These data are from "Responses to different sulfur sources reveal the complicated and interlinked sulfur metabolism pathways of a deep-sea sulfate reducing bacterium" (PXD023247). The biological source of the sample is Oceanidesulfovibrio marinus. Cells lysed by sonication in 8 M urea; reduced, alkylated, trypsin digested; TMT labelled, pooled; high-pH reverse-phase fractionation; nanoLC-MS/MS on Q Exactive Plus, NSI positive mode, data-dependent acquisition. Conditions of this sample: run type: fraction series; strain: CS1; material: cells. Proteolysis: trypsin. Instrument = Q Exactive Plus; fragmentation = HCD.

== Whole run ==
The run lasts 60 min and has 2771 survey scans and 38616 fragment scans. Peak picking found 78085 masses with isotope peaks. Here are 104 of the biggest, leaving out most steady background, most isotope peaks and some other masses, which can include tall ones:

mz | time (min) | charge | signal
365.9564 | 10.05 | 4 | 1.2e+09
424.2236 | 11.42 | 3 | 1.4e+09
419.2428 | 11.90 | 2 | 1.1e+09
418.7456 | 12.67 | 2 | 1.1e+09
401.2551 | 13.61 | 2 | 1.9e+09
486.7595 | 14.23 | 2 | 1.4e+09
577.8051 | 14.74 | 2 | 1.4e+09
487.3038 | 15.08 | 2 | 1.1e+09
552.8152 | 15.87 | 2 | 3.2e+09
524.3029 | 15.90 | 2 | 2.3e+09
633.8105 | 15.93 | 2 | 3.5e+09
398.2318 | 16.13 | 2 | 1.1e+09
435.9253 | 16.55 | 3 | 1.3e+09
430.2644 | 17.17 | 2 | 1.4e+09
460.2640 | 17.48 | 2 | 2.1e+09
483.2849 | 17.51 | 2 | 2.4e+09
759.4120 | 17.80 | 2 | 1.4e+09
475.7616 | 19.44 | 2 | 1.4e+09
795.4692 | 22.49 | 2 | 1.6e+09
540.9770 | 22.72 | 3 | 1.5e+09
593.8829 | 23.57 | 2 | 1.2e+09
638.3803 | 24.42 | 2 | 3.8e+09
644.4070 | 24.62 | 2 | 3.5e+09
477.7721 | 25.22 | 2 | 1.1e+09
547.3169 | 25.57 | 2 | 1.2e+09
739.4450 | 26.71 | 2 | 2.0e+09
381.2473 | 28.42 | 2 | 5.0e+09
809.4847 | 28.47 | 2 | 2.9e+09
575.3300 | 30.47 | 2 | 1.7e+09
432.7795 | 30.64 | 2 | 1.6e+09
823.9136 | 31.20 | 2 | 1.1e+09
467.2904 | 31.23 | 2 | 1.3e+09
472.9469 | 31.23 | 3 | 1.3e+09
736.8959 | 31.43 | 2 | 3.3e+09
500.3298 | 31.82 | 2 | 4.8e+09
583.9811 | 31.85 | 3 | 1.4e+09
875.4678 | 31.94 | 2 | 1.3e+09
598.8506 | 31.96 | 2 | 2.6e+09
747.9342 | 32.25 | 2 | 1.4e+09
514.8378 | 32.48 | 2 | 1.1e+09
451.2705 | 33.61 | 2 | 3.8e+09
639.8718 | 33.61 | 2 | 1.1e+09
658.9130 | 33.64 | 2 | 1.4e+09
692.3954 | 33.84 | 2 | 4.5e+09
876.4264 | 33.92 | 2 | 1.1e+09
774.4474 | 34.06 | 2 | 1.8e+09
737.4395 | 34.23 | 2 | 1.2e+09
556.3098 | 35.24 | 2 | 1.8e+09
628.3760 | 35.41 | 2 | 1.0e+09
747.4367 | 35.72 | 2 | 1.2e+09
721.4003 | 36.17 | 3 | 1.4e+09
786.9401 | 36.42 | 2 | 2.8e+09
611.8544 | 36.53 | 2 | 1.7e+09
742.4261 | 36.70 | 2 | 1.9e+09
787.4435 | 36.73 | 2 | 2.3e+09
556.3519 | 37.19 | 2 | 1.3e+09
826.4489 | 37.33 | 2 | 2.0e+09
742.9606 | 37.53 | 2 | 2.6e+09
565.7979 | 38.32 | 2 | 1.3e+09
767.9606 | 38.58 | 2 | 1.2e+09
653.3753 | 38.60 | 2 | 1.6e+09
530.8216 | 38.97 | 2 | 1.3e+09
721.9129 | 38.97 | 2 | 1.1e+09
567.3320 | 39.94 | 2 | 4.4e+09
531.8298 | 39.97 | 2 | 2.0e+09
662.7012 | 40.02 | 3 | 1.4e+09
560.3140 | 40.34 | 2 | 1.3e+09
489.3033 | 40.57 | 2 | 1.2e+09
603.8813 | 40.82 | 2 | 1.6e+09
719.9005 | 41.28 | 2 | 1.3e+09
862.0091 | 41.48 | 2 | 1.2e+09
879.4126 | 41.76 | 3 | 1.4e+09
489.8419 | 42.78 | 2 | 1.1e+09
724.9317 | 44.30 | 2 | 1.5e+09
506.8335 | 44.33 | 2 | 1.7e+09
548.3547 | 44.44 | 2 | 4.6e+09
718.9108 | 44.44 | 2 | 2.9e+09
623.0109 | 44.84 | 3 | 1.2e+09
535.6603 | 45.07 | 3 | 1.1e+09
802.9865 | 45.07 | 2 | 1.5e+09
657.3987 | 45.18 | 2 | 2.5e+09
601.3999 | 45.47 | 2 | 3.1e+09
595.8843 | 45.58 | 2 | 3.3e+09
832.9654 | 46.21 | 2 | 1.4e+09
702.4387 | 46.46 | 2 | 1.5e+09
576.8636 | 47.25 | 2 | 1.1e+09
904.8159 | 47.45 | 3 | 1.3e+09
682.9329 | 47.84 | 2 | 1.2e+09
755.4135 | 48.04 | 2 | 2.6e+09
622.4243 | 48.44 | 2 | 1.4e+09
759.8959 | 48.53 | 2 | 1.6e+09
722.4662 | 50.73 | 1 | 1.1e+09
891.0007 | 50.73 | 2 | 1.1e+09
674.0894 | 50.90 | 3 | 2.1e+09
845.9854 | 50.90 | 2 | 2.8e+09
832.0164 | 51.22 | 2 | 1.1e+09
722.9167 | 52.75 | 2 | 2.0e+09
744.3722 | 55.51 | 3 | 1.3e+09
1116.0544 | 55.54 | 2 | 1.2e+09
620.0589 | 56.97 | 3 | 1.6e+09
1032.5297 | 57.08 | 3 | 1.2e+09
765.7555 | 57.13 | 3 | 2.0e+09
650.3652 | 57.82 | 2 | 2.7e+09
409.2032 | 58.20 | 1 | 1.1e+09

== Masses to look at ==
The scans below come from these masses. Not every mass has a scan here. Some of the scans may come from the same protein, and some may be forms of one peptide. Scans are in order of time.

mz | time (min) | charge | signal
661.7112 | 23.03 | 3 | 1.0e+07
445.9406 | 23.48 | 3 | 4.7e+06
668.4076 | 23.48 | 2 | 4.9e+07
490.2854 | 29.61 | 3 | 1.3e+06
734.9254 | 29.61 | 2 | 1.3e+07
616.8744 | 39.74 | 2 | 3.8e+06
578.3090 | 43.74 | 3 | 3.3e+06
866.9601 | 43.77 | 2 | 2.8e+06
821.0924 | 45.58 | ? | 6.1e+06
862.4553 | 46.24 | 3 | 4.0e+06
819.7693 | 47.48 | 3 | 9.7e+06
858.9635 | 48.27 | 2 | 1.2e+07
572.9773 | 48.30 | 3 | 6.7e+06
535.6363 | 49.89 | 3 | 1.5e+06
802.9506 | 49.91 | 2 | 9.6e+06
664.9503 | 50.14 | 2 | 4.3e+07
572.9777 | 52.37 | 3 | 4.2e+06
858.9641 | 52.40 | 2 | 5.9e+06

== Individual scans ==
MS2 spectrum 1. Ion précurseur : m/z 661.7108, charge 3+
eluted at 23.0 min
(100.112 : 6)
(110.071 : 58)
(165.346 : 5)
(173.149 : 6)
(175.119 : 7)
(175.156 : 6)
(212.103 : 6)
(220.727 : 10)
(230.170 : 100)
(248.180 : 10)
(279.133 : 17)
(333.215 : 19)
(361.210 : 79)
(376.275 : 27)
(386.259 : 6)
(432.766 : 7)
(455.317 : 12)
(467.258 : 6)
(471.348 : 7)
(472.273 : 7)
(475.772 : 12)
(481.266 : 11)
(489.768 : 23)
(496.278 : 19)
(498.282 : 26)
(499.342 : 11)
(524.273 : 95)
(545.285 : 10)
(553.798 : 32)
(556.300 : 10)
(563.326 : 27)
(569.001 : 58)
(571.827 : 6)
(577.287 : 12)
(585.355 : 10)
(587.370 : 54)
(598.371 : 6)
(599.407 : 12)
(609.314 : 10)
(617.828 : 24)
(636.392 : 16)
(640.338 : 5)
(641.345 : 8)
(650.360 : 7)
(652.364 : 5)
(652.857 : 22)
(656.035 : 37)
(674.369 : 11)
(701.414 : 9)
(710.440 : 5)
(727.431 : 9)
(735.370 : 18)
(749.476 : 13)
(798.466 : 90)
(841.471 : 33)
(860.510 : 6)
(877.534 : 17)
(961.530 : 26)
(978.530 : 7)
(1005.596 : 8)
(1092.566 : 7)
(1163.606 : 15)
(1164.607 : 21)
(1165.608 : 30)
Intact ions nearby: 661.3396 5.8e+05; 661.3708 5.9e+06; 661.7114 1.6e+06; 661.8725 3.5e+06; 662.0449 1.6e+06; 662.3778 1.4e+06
Peptide matches:
1. (+229.16)-NQIAANHQQLK(+229.16)PY (99%)
Fragment annotation: H immonium 110.071, tag ion 230.170, y2 279.133, b2 472.273, b7^2 489.768, b8-NH3^2 545.285, b8^2 553.798, y7^2 571.827, b3 585.355, internal-QLK(+229.16) 599.407, b9-NH3^2 609.314, b9^2 617.828, y3 636.392, parent-NH3^3 656.035, b10^2 674.369, b5 727.431, y4 749.476, b6 841.471, y5-NH3 860.510, y5 877.534, b7 978.530, y6 1005.596

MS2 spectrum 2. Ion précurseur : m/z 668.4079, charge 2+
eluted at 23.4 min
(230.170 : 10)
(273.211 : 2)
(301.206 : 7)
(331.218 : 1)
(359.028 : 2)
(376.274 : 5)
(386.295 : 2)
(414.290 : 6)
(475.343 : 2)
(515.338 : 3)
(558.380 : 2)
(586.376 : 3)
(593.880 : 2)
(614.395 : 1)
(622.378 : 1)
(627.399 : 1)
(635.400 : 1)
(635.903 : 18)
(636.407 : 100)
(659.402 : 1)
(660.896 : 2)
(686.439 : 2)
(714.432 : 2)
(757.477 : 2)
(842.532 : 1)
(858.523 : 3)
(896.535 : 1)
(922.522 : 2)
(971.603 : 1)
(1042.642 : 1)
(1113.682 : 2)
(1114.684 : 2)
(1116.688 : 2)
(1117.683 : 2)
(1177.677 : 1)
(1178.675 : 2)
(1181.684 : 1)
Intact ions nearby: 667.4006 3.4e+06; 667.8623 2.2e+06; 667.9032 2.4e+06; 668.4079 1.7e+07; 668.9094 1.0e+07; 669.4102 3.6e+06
Peptide matches:
1. (+229.16)-AITAQM(+15.99)VK(+229.16) (99%)
Fragment annotation: tag ion 230.170, a1 273.211, b1 301.206, y1 376.274, a2 386.295, b2 414.290, y2 475.343, b3 515.338, a4 558.380, b4 586.376, y3 622.378, parent-CH4SO^2 636.407, parent-H2O^2 659.402, a5 686.439, b5 714.432, y5-CH4SO 757.477, y6-CH4SO 858.523, b7-CH4SO 896.535, y6 922.522, y7-CH4SO 971.603

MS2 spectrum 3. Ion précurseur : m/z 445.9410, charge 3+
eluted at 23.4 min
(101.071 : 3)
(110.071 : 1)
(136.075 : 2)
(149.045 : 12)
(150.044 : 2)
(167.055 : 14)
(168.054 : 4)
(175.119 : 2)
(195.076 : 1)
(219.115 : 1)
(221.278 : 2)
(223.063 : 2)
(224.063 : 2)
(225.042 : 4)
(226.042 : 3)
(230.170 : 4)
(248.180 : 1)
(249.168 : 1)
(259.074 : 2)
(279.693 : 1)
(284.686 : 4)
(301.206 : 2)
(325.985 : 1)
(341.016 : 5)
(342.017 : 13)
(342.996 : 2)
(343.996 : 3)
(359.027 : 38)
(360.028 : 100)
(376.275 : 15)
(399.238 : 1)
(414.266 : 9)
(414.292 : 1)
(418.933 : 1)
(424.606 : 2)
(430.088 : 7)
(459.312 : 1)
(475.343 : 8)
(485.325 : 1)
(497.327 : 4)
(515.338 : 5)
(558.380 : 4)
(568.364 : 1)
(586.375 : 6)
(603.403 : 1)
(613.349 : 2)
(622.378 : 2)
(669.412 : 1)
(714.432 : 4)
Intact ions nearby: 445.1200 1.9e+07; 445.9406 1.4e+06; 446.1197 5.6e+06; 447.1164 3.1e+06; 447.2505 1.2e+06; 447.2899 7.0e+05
The same neutral mass as scan 2, at another charge and at about the same time. Shared peaks include scan 2's b1, b2, b3, b4, b5, y1, y2 and y3.
Peptide matches:
1. (+229.16)-AITAQM(+15.99)VK(+229.16) (99%)
Fragment annotation: Q immonium 101.071, tag ion 230.170, b1 301.206, y1 376.275, b2 414.292, parent-CH4SO^3 424.606, y2 475.343, b3-H2O 497.327, b3 515.338, a4 558.380, b4-H2O 568.364, b4 586.375, y3 622.378, b5 714.432

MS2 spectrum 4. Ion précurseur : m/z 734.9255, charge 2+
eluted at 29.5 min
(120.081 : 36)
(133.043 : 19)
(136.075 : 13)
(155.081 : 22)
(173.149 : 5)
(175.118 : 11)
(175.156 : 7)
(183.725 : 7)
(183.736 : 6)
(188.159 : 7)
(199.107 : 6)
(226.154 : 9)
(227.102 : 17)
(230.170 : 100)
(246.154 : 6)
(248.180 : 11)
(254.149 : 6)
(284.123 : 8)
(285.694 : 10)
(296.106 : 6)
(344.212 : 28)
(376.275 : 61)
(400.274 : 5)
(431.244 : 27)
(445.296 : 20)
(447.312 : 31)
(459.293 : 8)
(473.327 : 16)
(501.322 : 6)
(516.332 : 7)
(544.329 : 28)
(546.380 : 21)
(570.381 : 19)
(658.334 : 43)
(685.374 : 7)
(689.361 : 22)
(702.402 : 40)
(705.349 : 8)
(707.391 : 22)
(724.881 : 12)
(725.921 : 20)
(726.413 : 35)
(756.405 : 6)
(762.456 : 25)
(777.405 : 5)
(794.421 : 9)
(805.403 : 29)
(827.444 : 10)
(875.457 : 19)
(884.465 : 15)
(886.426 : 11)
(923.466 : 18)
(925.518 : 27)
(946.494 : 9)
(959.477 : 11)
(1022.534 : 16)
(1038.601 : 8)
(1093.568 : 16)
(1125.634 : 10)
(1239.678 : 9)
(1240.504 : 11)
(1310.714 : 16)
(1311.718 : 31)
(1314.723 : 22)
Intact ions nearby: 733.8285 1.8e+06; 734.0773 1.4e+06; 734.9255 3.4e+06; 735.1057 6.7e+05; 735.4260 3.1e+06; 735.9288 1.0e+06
Peptide matches:
1. (+229.16)-NSLYSEVAK(+229.16) (99%)
Fragment annotation: Y immonium 136.075, tag ion 230.170, b1 344.212, y1 376.275, b2 431.244, y2 447.312, a3 516.332, b3 544.329, y3 546.380, b4 707.391, parent-H2O^2 725.921, parent-NH3^2 726.413, y5 762.456, b5 794.421, b6 923.466, y6 925.518, b7 1022.534, y7 1038.601, b8 1093.568, y8 1125.634

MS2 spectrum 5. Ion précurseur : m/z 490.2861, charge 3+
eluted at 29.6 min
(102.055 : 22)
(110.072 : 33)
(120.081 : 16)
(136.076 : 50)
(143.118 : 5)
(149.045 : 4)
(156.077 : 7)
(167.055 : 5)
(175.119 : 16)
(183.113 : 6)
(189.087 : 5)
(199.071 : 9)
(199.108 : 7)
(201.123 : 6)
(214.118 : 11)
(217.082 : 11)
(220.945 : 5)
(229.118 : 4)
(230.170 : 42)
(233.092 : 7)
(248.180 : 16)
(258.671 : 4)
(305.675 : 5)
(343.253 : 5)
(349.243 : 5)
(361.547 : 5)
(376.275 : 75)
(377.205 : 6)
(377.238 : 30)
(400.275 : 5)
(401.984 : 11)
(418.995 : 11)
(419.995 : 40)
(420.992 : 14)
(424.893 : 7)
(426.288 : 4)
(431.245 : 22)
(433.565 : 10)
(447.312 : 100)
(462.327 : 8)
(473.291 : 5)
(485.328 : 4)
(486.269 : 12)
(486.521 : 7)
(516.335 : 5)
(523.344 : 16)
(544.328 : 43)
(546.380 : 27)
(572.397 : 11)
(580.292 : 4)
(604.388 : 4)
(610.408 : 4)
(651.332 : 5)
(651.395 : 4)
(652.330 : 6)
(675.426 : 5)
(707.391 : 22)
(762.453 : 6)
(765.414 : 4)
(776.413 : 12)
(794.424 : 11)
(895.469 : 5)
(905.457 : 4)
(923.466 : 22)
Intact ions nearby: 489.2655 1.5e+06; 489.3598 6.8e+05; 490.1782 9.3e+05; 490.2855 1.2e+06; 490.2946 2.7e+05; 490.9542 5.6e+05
Same neutral mass as scan 4, at another charge and at about the same time. Shared peaks include scan 4's b3, b4, b5, b6, y1, y2, y3 and y5.
Peptide matches:
1. (+229.16)-NSLYSEVAK(+229.16) (99%)
Fragment annotation: E immonium 102.055, Y immonium 136.076, internal-SL-H2O 183.113, internal-SE-CO 189.087, internal-SE-H2O 199.071, internal-SL 201.123, internal-SE 217.082, internal-EV 229.118, tag ion 230.170, y1 376.275, b2 431.245, y2 447.312, a3 516.335, b3 544.328, y3 546.380, y4 675.426, b4 707.391, y5 762.453, b5-H2O 776.413, b5 794.424, a6 895.469, b6-H2O 905.457, b6 923.466

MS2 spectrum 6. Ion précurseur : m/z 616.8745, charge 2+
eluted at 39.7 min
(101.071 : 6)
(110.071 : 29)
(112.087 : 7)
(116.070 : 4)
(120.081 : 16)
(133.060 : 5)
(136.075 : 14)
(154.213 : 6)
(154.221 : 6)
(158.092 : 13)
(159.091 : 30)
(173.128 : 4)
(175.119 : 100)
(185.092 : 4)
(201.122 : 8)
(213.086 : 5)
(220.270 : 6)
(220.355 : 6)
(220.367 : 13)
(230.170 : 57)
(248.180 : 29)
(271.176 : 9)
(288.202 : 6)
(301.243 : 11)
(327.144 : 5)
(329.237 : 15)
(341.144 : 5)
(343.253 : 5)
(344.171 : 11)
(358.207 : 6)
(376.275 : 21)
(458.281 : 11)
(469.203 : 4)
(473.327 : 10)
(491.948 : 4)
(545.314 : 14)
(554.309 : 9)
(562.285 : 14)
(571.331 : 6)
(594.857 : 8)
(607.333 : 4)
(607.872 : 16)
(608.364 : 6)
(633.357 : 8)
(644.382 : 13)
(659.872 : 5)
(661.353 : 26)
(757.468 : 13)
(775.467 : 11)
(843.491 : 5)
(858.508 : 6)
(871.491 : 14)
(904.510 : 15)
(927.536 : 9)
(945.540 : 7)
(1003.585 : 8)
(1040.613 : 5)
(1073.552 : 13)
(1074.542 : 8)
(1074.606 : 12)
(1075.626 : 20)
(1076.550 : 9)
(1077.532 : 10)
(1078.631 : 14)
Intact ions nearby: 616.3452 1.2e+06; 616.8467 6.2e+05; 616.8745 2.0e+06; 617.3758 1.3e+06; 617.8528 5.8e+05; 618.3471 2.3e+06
Peptide matches:
1. (+229.16)-VESVLTSIR (99%)
Fragment annotation: R-NH3 immonium 112.087, y1-NH3 158.092, y1 175.119, tag ion 230.170, y2-NH3 271.176, y2 288.202, a1 301.243, b1 329.237, y3-NH3 358.207, b2 458.281, b3 545.314, parent-H2O^2 607.872, parent-NH3^2 608.364, b4 644.382, b5 757.468, y7 775.467, b6 858.508, y8 904.510, b7-H2O 927.536, b7 945.540, b8-H2O 1040.613

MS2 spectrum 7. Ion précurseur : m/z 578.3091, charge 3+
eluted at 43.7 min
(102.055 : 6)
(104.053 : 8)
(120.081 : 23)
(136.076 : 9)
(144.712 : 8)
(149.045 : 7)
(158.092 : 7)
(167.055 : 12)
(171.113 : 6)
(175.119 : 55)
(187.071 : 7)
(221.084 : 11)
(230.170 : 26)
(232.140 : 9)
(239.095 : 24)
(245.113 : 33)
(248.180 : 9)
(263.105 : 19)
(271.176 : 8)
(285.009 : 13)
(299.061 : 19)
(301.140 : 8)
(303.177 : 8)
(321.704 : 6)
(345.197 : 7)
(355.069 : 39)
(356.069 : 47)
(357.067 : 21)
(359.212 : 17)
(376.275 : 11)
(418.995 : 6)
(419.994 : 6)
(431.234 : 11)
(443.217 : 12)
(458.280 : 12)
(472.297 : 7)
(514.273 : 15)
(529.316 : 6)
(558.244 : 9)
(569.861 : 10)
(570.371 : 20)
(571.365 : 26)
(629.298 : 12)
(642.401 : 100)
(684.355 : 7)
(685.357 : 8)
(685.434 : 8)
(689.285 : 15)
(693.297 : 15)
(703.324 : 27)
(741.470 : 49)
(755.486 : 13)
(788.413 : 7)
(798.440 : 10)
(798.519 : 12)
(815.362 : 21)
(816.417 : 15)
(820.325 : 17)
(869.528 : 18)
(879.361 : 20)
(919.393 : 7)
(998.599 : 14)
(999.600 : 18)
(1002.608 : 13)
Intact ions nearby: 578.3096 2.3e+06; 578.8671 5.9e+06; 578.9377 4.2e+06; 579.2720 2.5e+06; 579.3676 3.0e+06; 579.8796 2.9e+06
Peptide matches:
1. (+229.16)-DLIAVLGEN(+0.98)M(+15.99)QAGR (95%)
Fragment annotation: E immonium 102.055, M immonium 104.053, y1-NH3 158.092, y1 175.119, tag ion 230.170, y2 232.140, y3 303.177, b1 345.197, y4 431.234, b2 458.280, y5-CH4SO 514.273, b3 571.365, y6-CH4SO 629.298, b4 642.401, y6 693.297, b5 741.470, y8-CH4SO 815.362, y8 879.361

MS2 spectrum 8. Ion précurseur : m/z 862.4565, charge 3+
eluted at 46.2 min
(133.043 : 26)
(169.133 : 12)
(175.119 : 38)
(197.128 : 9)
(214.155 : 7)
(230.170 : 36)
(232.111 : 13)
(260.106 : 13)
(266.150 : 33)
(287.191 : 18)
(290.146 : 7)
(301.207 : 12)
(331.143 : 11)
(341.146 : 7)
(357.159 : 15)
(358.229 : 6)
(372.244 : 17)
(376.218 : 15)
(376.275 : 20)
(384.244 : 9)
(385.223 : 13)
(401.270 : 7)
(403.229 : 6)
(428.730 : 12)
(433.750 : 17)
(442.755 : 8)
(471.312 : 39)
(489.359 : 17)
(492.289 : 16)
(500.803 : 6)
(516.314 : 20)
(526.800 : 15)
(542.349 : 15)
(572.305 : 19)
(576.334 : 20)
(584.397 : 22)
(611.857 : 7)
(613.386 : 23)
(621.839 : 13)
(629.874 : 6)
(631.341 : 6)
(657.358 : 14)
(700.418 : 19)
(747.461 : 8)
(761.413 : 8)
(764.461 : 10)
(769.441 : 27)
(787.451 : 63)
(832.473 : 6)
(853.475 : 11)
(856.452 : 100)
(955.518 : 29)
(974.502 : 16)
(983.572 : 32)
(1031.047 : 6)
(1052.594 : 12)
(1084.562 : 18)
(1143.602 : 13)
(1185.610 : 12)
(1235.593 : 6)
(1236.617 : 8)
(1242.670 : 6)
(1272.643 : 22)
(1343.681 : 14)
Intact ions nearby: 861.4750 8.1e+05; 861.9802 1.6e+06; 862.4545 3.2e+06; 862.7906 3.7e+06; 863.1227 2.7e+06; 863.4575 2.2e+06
Peptide matches:
1. (+229.16)-QIAASSPVC(+57.02)VASTEVPQDLLDR (99%)
Fragment annotation: C(cam) immonium 133.043, internal-PV-CO 169.133, y1 175.119, internal-PV 197.128, tag ion 230.170, internal-VC(+57.02)-CO 232.111, internal-VC(+57.02) 260.106, y2 290.146, internal-C(+57.02)VA 331.143, internal-PQD 341.146, internal-PVC(+57.02) 357.159, b1 358.229, y3-H2O 385.223, y3 403.229, y7^2 428.730, b2 471.312, y4 516.314, b3 542.349, b4 613.386, y5 631.341, b5 700.418, b6-H2O 769.441, b6 787.451, y7 856.452, y8 955.518, b8 983.572, y9 1084.562, b9 1143.602, y10 1185.610, b10 1242.670, y11 1272.643, y12 1343.681

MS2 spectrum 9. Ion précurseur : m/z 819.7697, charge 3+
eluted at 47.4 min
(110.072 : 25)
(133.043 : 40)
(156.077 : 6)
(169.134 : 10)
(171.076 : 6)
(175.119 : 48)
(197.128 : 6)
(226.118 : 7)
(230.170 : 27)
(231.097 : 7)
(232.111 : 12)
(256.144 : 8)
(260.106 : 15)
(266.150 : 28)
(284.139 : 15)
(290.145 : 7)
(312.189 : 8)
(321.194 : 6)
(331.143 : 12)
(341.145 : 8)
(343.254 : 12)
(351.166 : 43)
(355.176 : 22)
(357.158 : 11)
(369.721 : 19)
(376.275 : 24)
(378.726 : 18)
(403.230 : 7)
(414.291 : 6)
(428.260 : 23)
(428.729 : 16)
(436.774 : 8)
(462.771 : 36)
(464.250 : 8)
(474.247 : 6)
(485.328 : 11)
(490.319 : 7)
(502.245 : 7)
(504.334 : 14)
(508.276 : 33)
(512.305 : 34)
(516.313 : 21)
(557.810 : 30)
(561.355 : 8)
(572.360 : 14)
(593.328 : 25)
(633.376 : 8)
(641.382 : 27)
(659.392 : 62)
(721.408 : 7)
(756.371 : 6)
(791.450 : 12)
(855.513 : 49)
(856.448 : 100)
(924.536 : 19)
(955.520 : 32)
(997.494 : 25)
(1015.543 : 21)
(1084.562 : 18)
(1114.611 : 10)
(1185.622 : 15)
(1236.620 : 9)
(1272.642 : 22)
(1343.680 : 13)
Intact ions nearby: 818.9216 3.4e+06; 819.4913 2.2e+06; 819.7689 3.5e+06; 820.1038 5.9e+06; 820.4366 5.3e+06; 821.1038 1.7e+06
Against scan 8, the neutral mass is about 128.06 Da lighter. Recurring here: that scan's y3, y4, y7, y7^2, y8, y9, y11 and y12. Shifted by that mass: that scan's b2 to 343.254 (b1 here), b3 to 414.291 (b2 here), b4 to 485.328 (b3 here), b5 to 572.360 (b4 here), b6 to 659.392 (b5 here).
Peptide matches:
1. (+229.16)-IAASSPVC(+57.02)VASTEVPQDLLDR (99%)
Fragment annotation: C(cam) immonium 133.043, internal-PV-CO 169.134, y1 175.119, internal-PV 197.128, internal-PQ 226.118, tag ion 230.170, internal-TE 231.097, internal-VC(+57.02)-CO 232.111, internal-VC(+57.02) 260.106, y2 290.145, internal-C(+57.02)VA 331.143, internal-PQD 341.145, b1 343.254, internal-PVC(+57.02) 357.158, y3 403.230, b2 414.291, y7^2 428.729, b3 485.328, y4 516.313, b4 572.360, b5-H2O 641.382, b5 659.392, b7 855.513, y7 856.448, y8 955.520, b8 1015.543, y9 1084.562, b9 1114.611, y11 1272.642, y12 1343.680

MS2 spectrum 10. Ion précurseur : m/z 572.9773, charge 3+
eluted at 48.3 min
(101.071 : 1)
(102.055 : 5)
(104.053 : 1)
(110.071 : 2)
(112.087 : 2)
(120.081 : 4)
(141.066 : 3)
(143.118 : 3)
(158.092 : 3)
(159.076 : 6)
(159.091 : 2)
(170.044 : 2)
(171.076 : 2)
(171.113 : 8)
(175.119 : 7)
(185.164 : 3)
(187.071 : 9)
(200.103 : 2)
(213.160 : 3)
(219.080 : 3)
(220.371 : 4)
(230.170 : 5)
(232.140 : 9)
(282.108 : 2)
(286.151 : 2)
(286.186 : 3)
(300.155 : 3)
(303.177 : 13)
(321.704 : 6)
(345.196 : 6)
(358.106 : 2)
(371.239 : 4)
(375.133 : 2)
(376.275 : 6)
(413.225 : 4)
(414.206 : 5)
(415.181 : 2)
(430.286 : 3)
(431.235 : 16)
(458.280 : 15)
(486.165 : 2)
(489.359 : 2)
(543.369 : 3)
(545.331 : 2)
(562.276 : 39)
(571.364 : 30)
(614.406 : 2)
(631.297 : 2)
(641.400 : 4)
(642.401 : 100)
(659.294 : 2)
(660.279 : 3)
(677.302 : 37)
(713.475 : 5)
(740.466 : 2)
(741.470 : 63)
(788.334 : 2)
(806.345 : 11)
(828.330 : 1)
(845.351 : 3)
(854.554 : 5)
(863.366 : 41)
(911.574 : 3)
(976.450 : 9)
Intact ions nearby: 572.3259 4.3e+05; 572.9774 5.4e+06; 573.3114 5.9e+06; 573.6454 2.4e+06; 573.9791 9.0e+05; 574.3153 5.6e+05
Against scan 7, this peptide measures about 16.00 Da lighter. Recurring here: scan 7's b2, b3, b4, b5, y1, y2, y3 and y4. Shifted by that mass: scan 7's y6 to 677.302, y8 to 863.366.
Peptide matches:
1. (+229.16)-DLIAVLGEN(+0.98)MQAGR (99%)
Fragment annotation: Q immonium 101.071, E immonium 102.055, M immonium 104.053, R-NH3 immonium 112.087, internal-AV-CO 143.118, y1-NH3 158.092, internal-GE-CO 159.076, internal-AV 171.113, y1 175.119, internal-VL-CO 185.164, internal-GE 187.071, internal-QA 200.103, internal-VL 213.160, tag ion 230.170, y2 232.140, y3-NH3 286.151, internal-LGE 300.155, y3 303.177, b1 345.196, internal-N(+0.98)MQ 375.133, y4-H2O 413.225, y4-NH3 414.206, internal-LGEN(+0.98) 415.181, a2 430.286, y4 431.235, b2 458.280, a3 543.369, y5 562.276, b3 571.364, a4 614.406, b4 642.401, y6-NH3 660.279, y6 677.302, a5 713.475, b5 741.470, y7-H2O 788.334, y7 806.345, y8-H2O 845.351, b6 854.554, y8 863.366, b7 911.574, y9 976.450

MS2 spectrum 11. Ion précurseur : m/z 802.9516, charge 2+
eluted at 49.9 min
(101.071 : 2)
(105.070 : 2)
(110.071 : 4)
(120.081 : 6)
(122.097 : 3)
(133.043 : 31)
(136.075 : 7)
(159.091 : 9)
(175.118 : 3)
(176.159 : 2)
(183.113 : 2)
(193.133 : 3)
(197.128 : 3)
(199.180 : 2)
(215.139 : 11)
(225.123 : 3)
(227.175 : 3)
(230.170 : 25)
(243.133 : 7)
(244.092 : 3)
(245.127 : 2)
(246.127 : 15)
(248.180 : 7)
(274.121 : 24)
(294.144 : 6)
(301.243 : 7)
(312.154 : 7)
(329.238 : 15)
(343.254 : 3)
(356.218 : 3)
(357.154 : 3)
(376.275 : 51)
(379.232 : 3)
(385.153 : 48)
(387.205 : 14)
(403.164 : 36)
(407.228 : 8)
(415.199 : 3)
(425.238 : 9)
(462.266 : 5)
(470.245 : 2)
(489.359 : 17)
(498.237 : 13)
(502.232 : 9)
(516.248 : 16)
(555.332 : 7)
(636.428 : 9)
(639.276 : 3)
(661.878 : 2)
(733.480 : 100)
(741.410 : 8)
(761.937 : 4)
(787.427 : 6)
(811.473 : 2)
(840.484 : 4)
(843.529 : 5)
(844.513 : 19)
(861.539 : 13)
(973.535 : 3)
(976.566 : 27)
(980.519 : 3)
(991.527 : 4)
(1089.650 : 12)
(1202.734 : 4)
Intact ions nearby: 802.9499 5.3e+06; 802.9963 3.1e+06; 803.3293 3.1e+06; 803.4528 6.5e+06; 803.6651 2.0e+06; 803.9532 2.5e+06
Peptide matches:
1. EIC(+57.02)LLDQPFIK(+229.16) (99%)
Fragment annotation: Q immonium 101.071, F immonium 120.081, C(cam) immonium 133.043, internal-LL-CO 199.180, a2 215.139, b2-H2O 225.123, internal-LL 227.175, tag ion 230.170, b2 243.133, internal-DQ 244.092, internal-PF 245.127, internal-IC(+57.02)-CO 246.127, internal-IC(+57.02) 274.121, y1 376.275, b3-H2O 385.153, internal-IC(+57.02)L 387.205, b3 403.164, y2 489.359, b4-H2O 498.237, internal-C(+57.02)LLD 502.232, b4 516.248, y3 636.428, y4 733.480, y5-NH3 844.513, y5 861.539, y6 976.566, y7 1089.650, y8 1202.734

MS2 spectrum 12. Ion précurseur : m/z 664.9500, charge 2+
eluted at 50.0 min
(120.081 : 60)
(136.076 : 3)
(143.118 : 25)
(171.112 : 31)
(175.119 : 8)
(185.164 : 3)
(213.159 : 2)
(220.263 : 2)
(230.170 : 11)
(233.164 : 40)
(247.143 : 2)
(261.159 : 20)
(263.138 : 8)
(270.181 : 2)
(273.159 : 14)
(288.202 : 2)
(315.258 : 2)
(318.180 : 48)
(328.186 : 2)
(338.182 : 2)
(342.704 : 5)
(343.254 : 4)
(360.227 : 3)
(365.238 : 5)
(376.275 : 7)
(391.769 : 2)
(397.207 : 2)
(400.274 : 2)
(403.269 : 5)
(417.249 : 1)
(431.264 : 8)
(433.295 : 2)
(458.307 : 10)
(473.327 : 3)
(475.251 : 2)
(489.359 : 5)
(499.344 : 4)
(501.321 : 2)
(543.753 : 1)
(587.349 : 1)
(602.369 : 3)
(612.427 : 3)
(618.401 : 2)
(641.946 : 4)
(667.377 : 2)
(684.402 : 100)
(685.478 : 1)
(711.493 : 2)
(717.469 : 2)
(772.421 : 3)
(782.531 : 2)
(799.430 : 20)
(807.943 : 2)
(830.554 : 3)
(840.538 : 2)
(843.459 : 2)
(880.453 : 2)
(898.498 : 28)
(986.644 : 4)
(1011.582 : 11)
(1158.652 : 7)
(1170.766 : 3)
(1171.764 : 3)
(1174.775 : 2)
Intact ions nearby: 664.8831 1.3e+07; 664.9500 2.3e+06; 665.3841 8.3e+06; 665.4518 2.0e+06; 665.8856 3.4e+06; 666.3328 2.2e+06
Peptide matches:
1. (+229.16)-IGVIVELK(+229.16) (90%)
Fragment annotation: tag ion 230.170, a1 315.258, b1 343.254, y1 376.275, b2 400.274, y2 489.359, b3 499.344, b4 612.427, y3 618.401, b5 711.493, y4 717.469, y5 830.554, b6 840.538, y7 986.644

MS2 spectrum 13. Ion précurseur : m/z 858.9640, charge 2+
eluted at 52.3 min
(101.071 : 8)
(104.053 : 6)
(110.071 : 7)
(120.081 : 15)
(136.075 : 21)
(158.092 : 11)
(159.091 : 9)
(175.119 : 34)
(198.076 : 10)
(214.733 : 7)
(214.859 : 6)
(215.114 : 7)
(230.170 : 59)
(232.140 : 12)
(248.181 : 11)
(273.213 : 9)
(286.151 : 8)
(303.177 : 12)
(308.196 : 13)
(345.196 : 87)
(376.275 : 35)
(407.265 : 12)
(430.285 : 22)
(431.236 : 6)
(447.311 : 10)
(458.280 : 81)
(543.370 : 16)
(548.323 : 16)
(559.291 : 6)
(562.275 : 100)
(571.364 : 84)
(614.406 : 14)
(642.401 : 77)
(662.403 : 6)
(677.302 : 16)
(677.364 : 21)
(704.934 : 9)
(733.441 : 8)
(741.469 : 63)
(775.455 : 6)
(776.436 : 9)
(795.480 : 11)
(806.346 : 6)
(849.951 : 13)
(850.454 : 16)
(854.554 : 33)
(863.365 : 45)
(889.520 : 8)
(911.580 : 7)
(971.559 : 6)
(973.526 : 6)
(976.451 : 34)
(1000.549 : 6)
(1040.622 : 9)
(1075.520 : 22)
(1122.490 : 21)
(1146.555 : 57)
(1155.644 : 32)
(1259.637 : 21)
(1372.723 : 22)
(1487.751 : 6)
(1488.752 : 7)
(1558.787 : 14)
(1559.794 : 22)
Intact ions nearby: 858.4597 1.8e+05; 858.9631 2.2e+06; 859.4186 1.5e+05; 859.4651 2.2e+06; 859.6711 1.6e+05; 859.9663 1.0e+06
Same neutral mass as scan 10, in a different charge state, but 4 min later. Shared peaks include that scan's y2, y3, y4, y5, y6, y7, y8 and y9.
Peptide matches:
1. (+229.16)-DLIAVLGEN(+0.98)MQAGR (99%)
Fragment annotation: Q immonium 101.071, M immonium 104.053, y1-NH3 158.092, y1 175.119, y2-NH3 215.114, tag ion 230.170, y2 232.140, y3-NH3 286.151, y3 303.177, b1 345.196, a2 430.285, y4 431.236, b2 458.280, a3 543.370, y5 562.275, b3 571.364, a4 614.406, b4 642.401, y6 677.302, b5 741.469, y7 806.346, parent-H2O^2 849.951, parent-NH3^2 850.454, b6 854.554, y8 863.365, b7 911.580, y9 976.451, b8 1040.622, y10 1075.520, y11 1146.555, b9 1155.644, y12 1259.637, y13 1372.723

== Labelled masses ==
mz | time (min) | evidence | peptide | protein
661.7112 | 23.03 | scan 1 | (+229.16)-NQIAANHQQLK(+229.16)PY | DUF1318 domain-containing protein (A0A6P1ZCP3)
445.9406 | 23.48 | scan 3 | (+229.16)-AITAQM(+15.99)VK(+229.16) | tsf
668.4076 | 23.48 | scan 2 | (+229.16)-AITAQM(+15.99)VK(+229.16) | tsf
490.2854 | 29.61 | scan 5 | (+229.16)-NSLYSEVAK(+229.16) | DUF1318 domain-containing protein (A0A6P1ZCP3)
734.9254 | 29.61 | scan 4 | (+229.16)-NSLYSEVAK(+229.16) | DUF1318 domain-containing protein (A0A6P1ZCP3)
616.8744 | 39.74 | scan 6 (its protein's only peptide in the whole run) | (+229.16)-VESVLTSIR | ATP-binding cassette domain-containing protein (A0A6P1ZHH9) (rests on one peptide)
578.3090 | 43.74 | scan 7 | (+229.16)-DLIAVLGEN(+0.98)M(+15.99)QAGR | tsf
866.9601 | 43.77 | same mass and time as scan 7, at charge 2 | (+229.16)-DLIAVLGEN(+0.98)M(+15.99)QAGR | tsf
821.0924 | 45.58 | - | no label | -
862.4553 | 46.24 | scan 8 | (+229.16)-QIAASSPVC(+57.02)VASTEVPQDLLDR | tsf
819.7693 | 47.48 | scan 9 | (+229.16)-IAASSPVC(+57.02)VASTEVPQDLLDR | tsf
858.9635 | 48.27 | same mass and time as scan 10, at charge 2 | (+229.16)-DLIAVLGEN(+0.98)MQAGR | tsf
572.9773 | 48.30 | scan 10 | (+229.16)-DLIAVLGEN(+0.98)MQAGR | tsf
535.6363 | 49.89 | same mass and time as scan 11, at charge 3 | EIC(+57.02)LLDQPFIK(+229.16) | tsf
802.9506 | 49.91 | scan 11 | EIC(+57.02)LLDQPFIK(+229.16) | tsf
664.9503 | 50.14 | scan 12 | (+229.16)-IGVIVELK(+229.16) | tsf
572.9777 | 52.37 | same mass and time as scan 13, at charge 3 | (+229.16)-DLIAVLGEN(+0.98)MQAGR | tsf
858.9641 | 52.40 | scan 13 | (+229.16)-DLIAVLGEN(+0.98)MQAGR | tsf

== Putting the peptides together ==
- Scans 1, 4 and 5: 2 peptides of DUF1318 domain-containing protein (DQK91_18430, A0A6P1ZCP3). These scans cover residues 96-108 and 150-158 of its 188 residues.
- Scans 2, 3, 7, 8, 9, 10, 11, 12 and 13: 6 peptides of Elongation factor Ts (tsf, A0A6P1ZKE4). These scans cover residues 2-9, 139-152, 174-181, 203-224 and 257-267 of its 303 residues.